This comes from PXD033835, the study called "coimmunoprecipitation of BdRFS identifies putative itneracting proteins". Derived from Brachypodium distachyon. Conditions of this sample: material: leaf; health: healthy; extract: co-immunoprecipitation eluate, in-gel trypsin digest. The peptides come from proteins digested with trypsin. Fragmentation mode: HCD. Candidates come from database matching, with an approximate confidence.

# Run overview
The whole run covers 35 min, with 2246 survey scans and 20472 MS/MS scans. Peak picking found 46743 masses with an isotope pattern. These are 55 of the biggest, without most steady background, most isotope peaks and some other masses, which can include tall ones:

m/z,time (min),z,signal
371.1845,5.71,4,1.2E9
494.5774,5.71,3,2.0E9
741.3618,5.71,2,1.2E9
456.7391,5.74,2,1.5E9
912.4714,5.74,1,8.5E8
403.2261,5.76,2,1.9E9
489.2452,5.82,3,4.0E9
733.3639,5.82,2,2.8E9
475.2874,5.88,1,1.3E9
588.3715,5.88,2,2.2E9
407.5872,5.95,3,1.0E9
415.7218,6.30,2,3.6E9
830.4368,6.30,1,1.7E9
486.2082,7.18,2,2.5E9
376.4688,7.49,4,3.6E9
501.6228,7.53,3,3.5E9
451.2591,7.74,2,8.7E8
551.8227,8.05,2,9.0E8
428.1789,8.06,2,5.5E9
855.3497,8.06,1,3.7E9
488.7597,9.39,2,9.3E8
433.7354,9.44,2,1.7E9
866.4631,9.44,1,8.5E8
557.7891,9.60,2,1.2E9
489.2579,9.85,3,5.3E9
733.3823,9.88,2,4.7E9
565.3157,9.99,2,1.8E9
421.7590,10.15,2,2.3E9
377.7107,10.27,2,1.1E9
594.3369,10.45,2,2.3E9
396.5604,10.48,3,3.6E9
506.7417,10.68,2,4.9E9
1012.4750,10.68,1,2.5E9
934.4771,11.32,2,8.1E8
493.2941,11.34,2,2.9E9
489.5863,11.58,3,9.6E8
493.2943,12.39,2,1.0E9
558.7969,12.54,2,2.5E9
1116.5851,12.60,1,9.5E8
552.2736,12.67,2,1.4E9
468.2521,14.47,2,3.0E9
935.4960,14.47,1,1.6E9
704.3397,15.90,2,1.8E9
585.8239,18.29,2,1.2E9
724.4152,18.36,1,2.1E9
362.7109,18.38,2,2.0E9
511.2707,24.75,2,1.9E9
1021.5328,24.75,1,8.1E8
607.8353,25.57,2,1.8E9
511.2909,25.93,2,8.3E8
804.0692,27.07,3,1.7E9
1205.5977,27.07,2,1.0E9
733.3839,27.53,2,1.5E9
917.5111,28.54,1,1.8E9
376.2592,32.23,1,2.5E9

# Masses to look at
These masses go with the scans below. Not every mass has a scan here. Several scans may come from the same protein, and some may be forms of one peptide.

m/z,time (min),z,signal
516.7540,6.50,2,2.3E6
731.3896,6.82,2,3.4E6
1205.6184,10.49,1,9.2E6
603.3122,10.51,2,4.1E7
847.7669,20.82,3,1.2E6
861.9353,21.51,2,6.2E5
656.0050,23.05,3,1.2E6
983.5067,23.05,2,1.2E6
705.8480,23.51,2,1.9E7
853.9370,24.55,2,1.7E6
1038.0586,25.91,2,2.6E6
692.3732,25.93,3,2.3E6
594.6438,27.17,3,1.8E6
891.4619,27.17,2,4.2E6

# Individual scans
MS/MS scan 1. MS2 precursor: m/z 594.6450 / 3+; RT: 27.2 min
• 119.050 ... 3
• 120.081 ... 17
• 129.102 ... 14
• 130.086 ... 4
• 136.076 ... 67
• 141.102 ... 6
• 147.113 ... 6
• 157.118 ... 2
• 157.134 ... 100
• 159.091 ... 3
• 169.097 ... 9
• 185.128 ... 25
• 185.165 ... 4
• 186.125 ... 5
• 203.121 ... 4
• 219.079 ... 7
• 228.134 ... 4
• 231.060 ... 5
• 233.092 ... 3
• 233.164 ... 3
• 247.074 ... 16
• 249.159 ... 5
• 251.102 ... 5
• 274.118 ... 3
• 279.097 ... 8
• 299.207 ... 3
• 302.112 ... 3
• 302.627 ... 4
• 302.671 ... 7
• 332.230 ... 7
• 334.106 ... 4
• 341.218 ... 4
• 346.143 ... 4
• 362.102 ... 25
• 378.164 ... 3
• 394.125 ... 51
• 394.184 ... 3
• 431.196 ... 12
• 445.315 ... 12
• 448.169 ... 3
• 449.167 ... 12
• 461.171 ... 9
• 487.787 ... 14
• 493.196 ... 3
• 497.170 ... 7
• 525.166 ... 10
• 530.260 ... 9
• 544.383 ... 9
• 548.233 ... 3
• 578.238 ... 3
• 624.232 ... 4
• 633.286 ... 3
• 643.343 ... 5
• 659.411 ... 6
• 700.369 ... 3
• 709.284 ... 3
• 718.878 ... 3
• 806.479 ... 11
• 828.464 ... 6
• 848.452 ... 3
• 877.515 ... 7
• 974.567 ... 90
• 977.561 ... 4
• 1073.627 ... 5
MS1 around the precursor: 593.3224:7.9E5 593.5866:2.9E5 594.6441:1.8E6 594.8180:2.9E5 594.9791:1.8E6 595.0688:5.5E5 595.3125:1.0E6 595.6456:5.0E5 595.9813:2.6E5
Interpreted peaks:
147.113	y1
332.230	y3
445.315	y4
544.383	y5
659.411	y6
806.479	y7
877.515	y8
974.567	y9
487.787	y9 2+
1073.627	y10
185.128	b2
709.284	b6
129.102	y1-H2O
130.086	y1-NH3
157.134	a2
141.102	internal PA-CO
169.097	internal PA
186.125	internal GK
219.079	internal DM-CO
231.060	internal DD
247.074	internal DM
251.102	internal YD-CO
279.097	internal YD
299.207	internal LGK
346.143	internal DMV
362.102	internal DDM
394.125	internal YDD
431.196	internal PAFD
461.171	internal DDMV
525.166	internal YDDM
530.260	internal PAFDV
643.343	internal PAFDVL
120.081	imm. F
136.076	imm. Y
Sequences that fit:
* ALYDDMVPAFDVLGKK [99%]
Protein: 6-phosphogluconate dehydrogenase NADP-binding domain-containing protein (LOC100821332, I1IAM3)

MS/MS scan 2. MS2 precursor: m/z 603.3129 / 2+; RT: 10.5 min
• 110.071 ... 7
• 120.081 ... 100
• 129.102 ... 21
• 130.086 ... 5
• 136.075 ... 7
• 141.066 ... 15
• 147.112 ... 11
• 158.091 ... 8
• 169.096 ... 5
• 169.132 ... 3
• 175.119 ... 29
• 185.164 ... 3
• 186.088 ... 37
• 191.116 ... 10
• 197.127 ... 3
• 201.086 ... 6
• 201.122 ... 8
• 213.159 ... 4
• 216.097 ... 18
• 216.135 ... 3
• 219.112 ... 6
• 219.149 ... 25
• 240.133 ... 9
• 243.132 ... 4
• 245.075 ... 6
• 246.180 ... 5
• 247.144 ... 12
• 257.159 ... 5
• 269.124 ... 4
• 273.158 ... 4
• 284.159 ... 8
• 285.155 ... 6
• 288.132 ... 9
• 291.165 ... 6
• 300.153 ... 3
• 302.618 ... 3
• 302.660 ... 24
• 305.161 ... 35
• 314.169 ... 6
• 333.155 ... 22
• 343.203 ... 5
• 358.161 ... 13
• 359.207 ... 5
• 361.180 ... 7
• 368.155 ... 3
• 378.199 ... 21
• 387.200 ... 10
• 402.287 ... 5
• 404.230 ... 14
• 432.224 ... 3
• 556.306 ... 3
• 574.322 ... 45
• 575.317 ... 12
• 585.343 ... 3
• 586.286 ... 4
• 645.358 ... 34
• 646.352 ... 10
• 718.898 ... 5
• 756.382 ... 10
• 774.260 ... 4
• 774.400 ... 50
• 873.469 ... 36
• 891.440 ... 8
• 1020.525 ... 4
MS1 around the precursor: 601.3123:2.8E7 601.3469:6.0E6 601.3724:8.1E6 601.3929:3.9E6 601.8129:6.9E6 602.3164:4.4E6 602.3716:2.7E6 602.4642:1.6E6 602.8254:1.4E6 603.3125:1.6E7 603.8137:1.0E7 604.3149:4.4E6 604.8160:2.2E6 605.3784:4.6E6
Interpreted peaks:
147.112	y1
291.165	y3
378.199	y4
574.322	y6
645.358	y7
774.400	y8
873.469	y9
186.088	b3
333.155	b4
432.224	b5
129.102	y1-H2O
130.086	y1-NH3
216.135	y2-H2O
273.158	y3-H2O
556.306	y6-H2O
158.091	a3
305.161	a4
404.230	a5
169.096	internal AP
169.132	internal PV-CO
191.116	internal AF-CO
197.127	internal PV
201.086	internal EA
219.112	internal AF
219.149	internal FV-CO
247.144	internal FV
284.159	internal PVS
300.153	internal VEA
120.081	imm. F
Sequences that fit:
* GGAFVEAPVSGSK [99%]
Protein: 6-phosphogluconate dehydrogenase NADP-binding domain-containing protein (LOC100821332, I1IAM3)

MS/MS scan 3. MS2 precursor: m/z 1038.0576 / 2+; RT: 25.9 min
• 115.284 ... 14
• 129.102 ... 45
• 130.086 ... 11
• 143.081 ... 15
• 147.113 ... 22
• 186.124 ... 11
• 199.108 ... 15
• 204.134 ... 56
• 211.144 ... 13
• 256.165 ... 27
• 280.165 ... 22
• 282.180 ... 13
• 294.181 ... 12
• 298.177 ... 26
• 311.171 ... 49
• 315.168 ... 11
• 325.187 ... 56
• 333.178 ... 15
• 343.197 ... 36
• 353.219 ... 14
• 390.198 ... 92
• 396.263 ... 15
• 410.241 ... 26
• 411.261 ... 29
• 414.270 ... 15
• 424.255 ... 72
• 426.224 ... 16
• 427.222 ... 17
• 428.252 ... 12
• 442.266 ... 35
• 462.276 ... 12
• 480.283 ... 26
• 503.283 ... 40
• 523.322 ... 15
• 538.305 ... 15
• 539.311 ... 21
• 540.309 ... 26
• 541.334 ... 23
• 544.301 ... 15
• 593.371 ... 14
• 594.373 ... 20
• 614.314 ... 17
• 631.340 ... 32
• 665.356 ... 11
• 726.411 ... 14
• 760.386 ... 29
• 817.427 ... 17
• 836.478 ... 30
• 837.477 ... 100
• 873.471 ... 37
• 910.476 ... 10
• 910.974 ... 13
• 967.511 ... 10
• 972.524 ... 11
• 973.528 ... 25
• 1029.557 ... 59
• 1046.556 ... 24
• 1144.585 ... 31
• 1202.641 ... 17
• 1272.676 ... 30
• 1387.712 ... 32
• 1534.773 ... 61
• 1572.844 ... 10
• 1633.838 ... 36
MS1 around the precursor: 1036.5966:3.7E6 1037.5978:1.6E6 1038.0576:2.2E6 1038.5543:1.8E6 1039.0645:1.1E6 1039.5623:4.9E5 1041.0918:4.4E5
Interpreted peaks:
147.113	y1
204.134	y2
333.178	y3
390.198	y4
503.283	y5
631.340	y6
760.386	y7
873.471	y8
1029.557	y10
1144.585	y11
1272.676	y12
1387.712	y13
1534.773	y14
1633.838	y15
817.427	y15 2+
910.476	y17 2+
143.081	b2
256.165	b3
343.197	b4
442.266	b5
541.334	b6
1046.556	b10
1202.641	b12
129.102	y1-H2O
130.086	y1-NH3
186.124	y2-H2O
315.168	y3-H2O
614.314	y6-NH3
325.187	b4-H2O
424.255	b5-H2O
523.322	b6-H2O
414.270	a5
910.974	y17 2+ 13C
Sequences that fit:
* AALSVVFDKDGVLEQIGEGK [99%]
Protein: 6-phosphogluconate dehydrogenase NADP-binding domain-containing protein (LOC100821332, I1IAM3)

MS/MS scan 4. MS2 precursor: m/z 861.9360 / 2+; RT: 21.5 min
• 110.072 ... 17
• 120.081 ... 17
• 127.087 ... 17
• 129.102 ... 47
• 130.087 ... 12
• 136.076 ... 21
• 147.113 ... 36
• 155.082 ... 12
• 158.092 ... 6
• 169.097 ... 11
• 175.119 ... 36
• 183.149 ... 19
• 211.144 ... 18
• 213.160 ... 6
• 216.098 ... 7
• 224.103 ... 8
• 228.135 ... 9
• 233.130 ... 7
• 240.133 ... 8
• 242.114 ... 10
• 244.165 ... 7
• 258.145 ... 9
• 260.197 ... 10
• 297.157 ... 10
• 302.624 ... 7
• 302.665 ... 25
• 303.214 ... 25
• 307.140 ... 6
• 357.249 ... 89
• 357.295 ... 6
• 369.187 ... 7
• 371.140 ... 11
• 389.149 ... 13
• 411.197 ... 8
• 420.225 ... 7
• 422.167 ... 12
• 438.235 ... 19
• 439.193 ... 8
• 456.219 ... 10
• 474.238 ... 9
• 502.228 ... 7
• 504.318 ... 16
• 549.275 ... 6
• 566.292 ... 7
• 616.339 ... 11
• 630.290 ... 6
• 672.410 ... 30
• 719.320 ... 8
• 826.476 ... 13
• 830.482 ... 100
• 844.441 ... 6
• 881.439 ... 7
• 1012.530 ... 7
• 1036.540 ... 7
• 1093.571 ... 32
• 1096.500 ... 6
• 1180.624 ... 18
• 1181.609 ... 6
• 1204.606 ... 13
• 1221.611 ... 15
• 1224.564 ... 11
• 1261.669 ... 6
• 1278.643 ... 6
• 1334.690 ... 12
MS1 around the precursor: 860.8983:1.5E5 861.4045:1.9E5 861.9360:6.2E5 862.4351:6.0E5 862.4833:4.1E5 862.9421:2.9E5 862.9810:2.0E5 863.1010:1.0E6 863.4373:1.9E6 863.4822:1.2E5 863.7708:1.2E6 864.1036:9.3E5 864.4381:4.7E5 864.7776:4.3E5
Interpreted peaks:
147.113	y1
260.197	y2
357.249	y3
504.318	y4
672.410	y6
1036.540	y9
1093.571	y10
1221.611	y11
1334.690	y12
155.082	b2
242.114	b3
389.149	b4
502.228	b5
630.290	b6
129.102	y1-H2O
130.087	y1-NH3
1204.606	y11-NH3
224.103	b3-H2O
371.140	b4-H2O
438.235	b5-CH4SO
566.292	b6-CH4SO
127.087	a2
474.238	a5
422.167	internal GSYN
120.081	imm. F
136.076	imm. Y
Sequences that fit:
* GPSM[Oxidation]LQGSYNPAFPLK [99%]
Protein: 6-phosphogluconate dehydrogenase NADP-binding domain-containing protein (LOC100821332, I1IAM3)

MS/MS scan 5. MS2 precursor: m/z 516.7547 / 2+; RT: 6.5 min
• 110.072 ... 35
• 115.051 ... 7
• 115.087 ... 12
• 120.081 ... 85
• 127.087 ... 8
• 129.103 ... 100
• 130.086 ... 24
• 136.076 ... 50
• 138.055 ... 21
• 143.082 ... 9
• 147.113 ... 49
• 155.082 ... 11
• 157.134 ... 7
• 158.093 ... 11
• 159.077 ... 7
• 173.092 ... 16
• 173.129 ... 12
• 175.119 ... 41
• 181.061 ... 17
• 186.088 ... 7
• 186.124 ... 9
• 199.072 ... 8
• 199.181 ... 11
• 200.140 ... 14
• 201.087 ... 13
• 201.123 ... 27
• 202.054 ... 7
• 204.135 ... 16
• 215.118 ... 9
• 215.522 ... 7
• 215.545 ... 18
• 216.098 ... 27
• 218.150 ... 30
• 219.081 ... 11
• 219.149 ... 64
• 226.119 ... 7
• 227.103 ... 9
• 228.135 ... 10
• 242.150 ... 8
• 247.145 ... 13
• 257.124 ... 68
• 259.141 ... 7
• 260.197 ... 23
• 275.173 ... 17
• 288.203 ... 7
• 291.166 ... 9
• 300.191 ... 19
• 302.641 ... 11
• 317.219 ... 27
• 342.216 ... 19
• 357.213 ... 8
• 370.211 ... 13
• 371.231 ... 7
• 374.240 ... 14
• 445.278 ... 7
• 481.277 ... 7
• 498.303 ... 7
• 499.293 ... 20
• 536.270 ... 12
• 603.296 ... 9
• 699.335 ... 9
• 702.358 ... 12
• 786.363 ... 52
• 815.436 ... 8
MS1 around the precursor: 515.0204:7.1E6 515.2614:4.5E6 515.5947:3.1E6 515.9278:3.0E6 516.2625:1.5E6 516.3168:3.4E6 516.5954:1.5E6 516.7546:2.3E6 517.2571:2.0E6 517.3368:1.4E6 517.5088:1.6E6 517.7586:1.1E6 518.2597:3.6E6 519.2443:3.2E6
Interpreted peaks:
147.113	y1
291.166	y3
536.270	y6
699.335	y7
786.363	y8
247.145	b2
129.103	y1-H2O
130.086	y1-NH3
219.149	a2
120.081	imm. F
136.076	imm. Y
Sequences that fit:
* FVSYGSTGSK [98%]
Protein: Argininosuccinate lyase (LOC100828562, I1H694)

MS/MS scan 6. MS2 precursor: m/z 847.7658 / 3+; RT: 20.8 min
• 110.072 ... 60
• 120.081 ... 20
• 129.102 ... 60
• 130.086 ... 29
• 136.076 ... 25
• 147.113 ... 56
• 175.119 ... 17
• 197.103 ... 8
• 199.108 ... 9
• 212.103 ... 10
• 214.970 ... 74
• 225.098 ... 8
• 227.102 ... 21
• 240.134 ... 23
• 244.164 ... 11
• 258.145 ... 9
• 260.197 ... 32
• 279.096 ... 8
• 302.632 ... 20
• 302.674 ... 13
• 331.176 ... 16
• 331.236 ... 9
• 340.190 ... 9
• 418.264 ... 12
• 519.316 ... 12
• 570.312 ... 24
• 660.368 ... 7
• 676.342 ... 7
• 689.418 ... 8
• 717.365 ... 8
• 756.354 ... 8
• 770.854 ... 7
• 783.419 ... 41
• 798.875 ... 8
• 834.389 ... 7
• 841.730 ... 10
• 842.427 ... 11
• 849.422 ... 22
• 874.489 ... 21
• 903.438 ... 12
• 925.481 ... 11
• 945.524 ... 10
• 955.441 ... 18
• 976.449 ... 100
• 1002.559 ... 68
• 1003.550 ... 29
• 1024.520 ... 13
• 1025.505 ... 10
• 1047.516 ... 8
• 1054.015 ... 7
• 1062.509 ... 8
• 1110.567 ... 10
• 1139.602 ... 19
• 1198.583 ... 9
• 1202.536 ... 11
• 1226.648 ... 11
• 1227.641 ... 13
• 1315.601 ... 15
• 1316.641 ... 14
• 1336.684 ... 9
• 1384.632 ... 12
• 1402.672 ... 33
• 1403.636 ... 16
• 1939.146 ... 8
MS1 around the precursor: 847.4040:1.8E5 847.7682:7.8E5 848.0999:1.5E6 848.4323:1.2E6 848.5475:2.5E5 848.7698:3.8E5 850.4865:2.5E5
Interpreted peaks:
147.113	y1
260.197	y2
331.236	y3
418.264	y4
519.316	y5
689.418	y7
874.489	y9
945.524	y10
1002.559	y11
1139.602	y12
570.312	y12 2+
1226.648	y13
783.419	y16 2+
976.449	b10
1202.536	b12
1402.672	b14
798.875	b16 2+
834.389	b17 2+
955.441	b20 2+
1062.509	b22 2+
129.102	y1-H2O
130.086	y1-NH3
1384.632	b14-H2O
197.103	internal SH-CO
199.108	internal PE-CO
225.098	internal SH
227.102	internal PE
240.134	internal GSL-H2O
258.145	internal GSL
110.072	imm. H
120.081	imm. F
1227.641	y13 13C
Sequences that fit:
* GGADGSLRFDPELSHGANAGLTSALK [99%]
Protein: L-ascorbate peroxidase (LOC100836984, I1IAH0)

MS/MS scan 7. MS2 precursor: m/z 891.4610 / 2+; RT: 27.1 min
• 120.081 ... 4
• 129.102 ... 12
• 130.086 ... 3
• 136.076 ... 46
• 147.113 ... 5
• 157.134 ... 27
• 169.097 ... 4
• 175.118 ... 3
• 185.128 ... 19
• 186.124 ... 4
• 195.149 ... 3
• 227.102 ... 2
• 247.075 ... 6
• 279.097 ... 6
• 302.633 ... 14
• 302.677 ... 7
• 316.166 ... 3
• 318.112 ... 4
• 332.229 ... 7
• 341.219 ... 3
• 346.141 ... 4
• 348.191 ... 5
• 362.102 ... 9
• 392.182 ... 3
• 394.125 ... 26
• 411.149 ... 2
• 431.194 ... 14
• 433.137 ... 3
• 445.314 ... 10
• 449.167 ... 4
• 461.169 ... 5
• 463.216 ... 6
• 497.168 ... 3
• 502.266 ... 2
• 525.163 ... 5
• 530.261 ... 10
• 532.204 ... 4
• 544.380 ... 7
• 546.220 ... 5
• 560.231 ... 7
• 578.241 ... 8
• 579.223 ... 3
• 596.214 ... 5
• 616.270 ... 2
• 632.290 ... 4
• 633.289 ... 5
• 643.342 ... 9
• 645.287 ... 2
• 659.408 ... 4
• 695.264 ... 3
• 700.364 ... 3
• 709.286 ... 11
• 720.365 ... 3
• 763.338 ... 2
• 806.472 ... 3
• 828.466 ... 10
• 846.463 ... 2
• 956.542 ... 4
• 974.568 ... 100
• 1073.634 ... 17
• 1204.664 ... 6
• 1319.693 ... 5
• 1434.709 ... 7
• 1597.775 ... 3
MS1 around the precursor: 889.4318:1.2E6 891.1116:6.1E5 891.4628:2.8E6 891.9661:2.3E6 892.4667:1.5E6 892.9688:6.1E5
Same neutral mass as scan 1, at another charge and at about the same time. The peaks in common include scan 1's y1, y3, y4, y5, y6, y7, y9 and y10.
Interpreted peaks:
147.113	y1
332.229	y3
445.314	y4
544.380	y5
659.408	y6
806.472	y7
974.568	y9
1073.634	y10
1204.664	y11
1319.693	y12
1434.709	y13
1597.775	y14
185.128	b2
348.191	b3
463.216	b4
578.241	b5
709.286	b6
129.102	y1-H2O
130.086	y1-NH3
956.542	y9-H2O
560.231	b5-H2O
157.134	a2
169.097	internal PA
186.124	internal GK
247.075	internal DM
279.097	internal YD
316.166	internal PAF
346.141	internal DMV
362.102	internal DDM
392.182	internal LYD
394.125	internal YDD
431.194	internal PAFD
461.169	internal DDMV
525.163	internal YDDM
530.261	internal PAFDV
643.342	internal PAFDVL
120.081	imm. F
136.076	imm. Y
Sequences that fit:
* ALYDDMVPAFDVLGKK [99%]
Protein: 6-phosphogluconate dehydrogenase NADP-binding domain-containing protein (LOC100821332, I1IAM3)

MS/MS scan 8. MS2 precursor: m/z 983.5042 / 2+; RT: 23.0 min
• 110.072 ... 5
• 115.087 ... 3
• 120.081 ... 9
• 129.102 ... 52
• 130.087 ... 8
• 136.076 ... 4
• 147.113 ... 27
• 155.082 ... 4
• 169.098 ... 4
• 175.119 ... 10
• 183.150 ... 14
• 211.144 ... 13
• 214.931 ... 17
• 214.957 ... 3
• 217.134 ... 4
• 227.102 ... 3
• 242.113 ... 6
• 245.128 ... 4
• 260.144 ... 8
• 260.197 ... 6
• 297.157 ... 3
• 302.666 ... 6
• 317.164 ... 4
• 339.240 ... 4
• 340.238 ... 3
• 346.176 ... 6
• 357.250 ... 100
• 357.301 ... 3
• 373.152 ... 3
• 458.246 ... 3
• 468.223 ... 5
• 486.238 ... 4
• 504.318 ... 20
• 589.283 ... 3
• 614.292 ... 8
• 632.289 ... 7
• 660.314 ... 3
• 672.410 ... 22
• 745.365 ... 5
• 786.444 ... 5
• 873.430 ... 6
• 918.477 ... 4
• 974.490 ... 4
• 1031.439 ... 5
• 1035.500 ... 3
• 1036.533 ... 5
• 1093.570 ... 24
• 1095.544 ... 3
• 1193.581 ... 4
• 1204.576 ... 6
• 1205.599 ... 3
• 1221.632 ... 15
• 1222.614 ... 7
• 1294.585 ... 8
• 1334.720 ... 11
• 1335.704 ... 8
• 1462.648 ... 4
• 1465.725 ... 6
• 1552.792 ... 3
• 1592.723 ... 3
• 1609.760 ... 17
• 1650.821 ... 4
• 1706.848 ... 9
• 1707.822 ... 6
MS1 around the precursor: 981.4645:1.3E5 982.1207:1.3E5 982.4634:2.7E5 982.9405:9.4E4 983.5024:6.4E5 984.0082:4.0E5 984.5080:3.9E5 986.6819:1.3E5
Relative to scan 4, this peptide measures about 243.14 Da heavier. Shared peaks include that scan's y1, y2, y3, y4, y6, y9, y10 and y11. Shifted by that mass: that scan's b4 to 632.289 (b6 here), b5 to 745.365 (b7 here), b6 to 873.430 (b8 here).
Interpreted peaks:
147.113	y1
260.197	y2
357.250	y3
504.318	y4
672.410	y6
786.444	y7
1036.533	y9
1093.570	y10
1221.632	y11
1334.720	y12
1465.725	y13
1552.792	y14
1706.848	y16
260.144	b2
317.164	b3
632.289	b6
745.365	b7
873.430	b8
1294.585	b12
1609.760	b15
129.102	y1-H2O
130.087	y1-NH3
339.240	y3-H2O
1204.576	y11-NH3
1592.723	b15-NH3
974.490	parent-H2O 2+
155.082	internal GP
169.098	internal PA
183.150	internal PL-CO
211.144	internal PL
217.134	internal FP-CO
242.113	internal GPS
245.128	internal FP
373.152	internal GPSM
614.292	internal PSMLQG
120.081	imm. F
136.076	imm. Y
Sequences that fit:
* MKGPSMLQGSYNPAFPLK [99%]
Protein: 6-phosphogluconate dehydrogenase NADP-binding domain-containing protein (LOC100821332, I1IAM3)

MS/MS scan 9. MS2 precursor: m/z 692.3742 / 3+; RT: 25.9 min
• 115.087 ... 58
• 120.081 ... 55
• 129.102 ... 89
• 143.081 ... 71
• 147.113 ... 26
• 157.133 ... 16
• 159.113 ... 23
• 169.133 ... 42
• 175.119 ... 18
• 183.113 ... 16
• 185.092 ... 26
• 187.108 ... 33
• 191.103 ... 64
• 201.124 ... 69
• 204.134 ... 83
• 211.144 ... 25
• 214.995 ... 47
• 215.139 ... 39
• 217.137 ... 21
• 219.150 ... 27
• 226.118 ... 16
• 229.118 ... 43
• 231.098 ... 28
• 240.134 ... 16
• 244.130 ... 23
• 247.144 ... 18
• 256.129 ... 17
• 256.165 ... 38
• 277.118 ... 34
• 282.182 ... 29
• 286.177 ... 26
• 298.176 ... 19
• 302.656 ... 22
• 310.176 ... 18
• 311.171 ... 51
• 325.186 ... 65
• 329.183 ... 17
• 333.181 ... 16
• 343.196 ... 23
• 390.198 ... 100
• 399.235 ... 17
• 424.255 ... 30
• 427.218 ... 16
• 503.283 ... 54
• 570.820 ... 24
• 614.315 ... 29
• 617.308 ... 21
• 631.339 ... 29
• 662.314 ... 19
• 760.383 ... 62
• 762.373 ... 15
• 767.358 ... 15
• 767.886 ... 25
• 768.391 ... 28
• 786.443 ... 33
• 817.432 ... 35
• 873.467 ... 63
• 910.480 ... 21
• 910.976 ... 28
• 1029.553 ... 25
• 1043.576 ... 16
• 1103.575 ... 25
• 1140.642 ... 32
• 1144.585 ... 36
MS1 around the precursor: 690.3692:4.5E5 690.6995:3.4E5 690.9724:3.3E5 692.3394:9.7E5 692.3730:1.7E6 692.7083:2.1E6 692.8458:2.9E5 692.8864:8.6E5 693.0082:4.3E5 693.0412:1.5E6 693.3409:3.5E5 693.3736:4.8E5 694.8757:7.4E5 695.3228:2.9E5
Same neutral mass as scan 3, at another charge and at about the same time. Recurring here: that scan's y5, y6, y7, y8, y10, y11, y15 2+ and y17 2+.
Interpreted peaks:
147.113	y1
204.134	y2
333.181	y3
390.198	y4
503.283	y5
631.339	y6
760.383	y7
873.467	y8
1029.553	y10
1144.585	y11
767.886	y14 2+
817.432	y15 2+
910.480	y17 2+
143.081	b2
256.165	b3
343.196	b4
1103.575	b11
129.102	y1-H2O
187.108	y2-NH3
614.315	y6-NH3
325.186	b4-H2O
424.255	b5-H2O
115.087	a2
183.113	internal LS-H2O
201.124	internal LS
219.150	internal VF-CO
244.130	internal DK
247.144	internal VF
286.177	internal SVV
120.081	imm. F
768.391	y14 2+ 13C
910.976	y17 2+ 13C
Sequences that fit:
* AALSVVFDKDGVLEQIGEGK [99%]
Protein: 6-phosphogluconate dehydrogenase NADP-binding domain-containing protein (LOC100821332, I1IAM3)

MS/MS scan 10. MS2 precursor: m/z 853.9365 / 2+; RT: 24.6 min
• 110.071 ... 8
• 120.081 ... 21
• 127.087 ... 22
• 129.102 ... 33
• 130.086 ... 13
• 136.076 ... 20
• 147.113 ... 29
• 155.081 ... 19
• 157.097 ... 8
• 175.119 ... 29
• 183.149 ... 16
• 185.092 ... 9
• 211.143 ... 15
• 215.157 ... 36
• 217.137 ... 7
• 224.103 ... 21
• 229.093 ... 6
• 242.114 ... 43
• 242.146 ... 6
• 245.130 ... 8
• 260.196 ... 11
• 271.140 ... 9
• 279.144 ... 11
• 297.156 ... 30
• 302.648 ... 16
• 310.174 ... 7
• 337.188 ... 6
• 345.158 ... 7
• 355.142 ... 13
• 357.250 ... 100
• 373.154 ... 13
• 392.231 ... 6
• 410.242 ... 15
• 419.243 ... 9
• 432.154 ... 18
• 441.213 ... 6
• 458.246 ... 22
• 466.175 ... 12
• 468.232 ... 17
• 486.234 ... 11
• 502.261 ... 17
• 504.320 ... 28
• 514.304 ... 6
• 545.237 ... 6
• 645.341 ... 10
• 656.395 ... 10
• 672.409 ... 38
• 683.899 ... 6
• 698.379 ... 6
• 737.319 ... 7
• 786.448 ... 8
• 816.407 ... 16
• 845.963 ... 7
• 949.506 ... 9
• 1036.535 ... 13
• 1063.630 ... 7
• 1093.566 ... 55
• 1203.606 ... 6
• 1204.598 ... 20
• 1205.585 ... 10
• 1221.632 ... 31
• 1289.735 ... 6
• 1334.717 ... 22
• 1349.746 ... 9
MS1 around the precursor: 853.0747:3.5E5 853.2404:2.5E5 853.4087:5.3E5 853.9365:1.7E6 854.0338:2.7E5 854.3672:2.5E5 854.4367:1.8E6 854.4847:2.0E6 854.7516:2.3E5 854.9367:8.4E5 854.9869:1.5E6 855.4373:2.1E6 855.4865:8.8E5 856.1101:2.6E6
Against scan 4, this peptide measures about 16.00 Da lighter. Shared peaks include scan 4's y2, y3, y4, y6, y9, y10, y11 and y12. Shifted by that mass: scan 4's b4 to 373.154, b5 to 486.234.
Interpreted peaks:
147.113	y1
260.196	y2
357.250	y3
504.320	y4
672.409	y6
786.448	y7
949.506	y8
1036.535	y9
1093.566	y10
1221.632	y11
1334.717	y12
155.081	b2
242.114	b3
373.154	b4
486.234	b5
129.102	y1-H2O
130.086	y1-NH3
1203.606	y11-H2O
1204.598	y11-NH3
816.407	y15-H2O 2+
224.103	b3-H2O
355.142	b4-H2O
468.232	b5-H2O
127.087	a2
345.158	a4
157.097	internal PS-CO
183.149	internal PL-CO
185.092	internal PS
211.143	internal PL
217.137	internal ML-CO
245.130	internal ML
120.081	imm. F
136.076	imm. Y
Sequences that fit:
* GPSMLQGSYNPAFPLK [99%]
Protein: 6-phosphogluconate dehydrogenase NADP-binding domain-containing protein (LOC100821332, I1IAM3)

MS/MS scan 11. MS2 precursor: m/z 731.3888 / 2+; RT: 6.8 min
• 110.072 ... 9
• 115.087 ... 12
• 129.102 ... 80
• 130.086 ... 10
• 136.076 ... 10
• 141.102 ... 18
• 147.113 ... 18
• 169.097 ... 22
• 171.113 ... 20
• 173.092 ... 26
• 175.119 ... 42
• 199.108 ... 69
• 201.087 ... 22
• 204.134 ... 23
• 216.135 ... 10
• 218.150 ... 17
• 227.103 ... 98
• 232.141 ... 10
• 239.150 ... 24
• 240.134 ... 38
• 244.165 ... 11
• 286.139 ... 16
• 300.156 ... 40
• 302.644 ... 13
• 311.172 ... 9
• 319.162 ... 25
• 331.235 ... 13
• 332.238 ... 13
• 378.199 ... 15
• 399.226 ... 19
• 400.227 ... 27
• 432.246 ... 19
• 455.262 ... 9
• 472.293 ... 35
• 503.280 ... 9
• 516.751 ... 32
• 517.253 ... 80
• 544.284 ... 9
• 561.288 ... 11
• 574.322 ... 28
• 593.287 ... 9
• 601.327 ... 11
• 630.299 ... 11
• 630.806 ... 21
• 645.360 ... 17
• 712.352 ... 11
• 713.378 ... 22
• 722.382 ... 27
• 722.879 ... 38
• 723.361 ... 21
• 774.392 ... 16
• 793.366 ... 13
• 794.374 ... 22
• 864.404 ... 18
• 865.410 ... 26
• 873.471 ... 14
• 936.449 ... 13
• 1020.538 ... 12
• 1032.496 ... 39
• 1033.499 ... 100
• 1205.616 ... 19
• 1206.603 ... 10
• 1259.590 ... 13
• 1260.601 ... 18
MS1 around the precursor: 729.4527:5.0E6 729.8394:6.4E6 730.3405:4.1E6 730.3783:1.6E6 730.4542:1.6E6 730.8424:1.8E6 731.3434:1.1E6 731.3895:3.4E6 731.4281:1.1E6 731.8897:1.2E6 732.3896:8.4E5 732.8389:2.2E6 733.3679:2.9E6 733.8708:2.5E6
Relative to scan 2, the neutral mass is about 256.15 Da heavier. The peaks in common include scan 2's y1, y4, y6, y7, y8 and y9.
Interpreted peaks:
147.113	y1
378.199	y4
574.322	y6
645.360	y7
774.392	y8
873.471	y9
1020.538	y10
1205.616	y13
129.102	y1-H2O
130.086	y1-NH3
216.135	y2-H2O
239.150	b2-H2O
240.134	b2-NH3
722.382	parent-H2O 2+
722.879	parent-NH3 2+
Sequences that fit:
* QKGGAFVEAPVSGSK [99%]
Protein: 6-phosphogluconate dehydrogenase NADP-binding domain-containing protein (LOC100821332, I1IAM3)

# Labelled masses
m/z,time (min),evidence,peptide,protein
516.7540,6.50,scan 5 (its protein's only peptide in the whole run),FVSYGSTGSK,Argininosuccinate lyase (I1H694) (rests on one peptide)
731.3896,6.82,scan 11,QKGGAFVEAPVSGSK,6-phosphogluconate dehydrogenase NADP-binding domain-containing protein (I1IAM3)
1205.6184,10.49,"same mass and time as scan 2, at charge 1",GGAFVEAPVSGSK,6-phosphogluconate dehydrogenase NADP-binding domain-containing protein (I1IAM3)
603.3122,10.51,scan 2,GGAFVEAPVSGSK,6-phosphogluconate dehydrogenase NADP-binding domain-containing protein (I1IAM3)
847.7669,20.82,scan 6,GGADGSLRFDPELSHGANAGLTSALK,L-ascorbate peroxidase (I1IAH0)
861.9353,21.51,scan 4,GPSM[Oxidation]LQGSYNPAFPLK,6-phosphogluconate dehydrogenase NADP-binding domain-containing protein (I1IAM3)
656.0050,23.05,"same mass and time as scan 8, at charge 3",MKGPSMLQGSYNPAFPLK,6-phosphogluconate dehydrogenase NADP-binding domain-containing protein (I1IAM3)
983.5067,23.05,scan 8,MKGPSMLQGSYNPAFPLK,6-phosphogluconate dehydrogenase NADP-binding domain-containing protein (I1IAM3)
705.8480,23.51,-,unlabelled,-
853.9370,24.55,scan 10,GPSMLQGSYNPAFPLK,6-phosphogluconate dehydrogenase NADP-binding domain-containing protein (I1IAM3)
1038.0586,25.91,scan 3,AALSVVFDKDGVLEQIGEGK,6-phosphogluconate dehydrogenase NADP-binding domain-containing protein (I1IAM3)
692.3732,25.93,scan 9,AALSVVFDKDGVLEQIGEGK,6-phosphogluconate dehydrogenase NADP-binding domain-containing protein (I1IAM3)
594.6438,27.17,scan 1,ALYDDMVPAFDVLGKK,6-phosphogluconate dehydrogenase NADP-binding domain-containing protein (I1IAM3)
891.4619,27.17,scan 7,ALYDDMVPAFDVLGKK,6-phosphogluconate dehydrogenase NADP-binding domain-containing protein (I1IAM3)

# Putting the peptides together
- Scans 1, 2, 3, 4, 7, 8, 9, 10 and 11: 6 peptides of 6-phosphogluconate dehydrogenase NADP-binding domain-containing protein (LOC100821332, I1IAM3). These scans cover residues 69-88, 110-124, 141-156 and 217-234 of its 293 residues.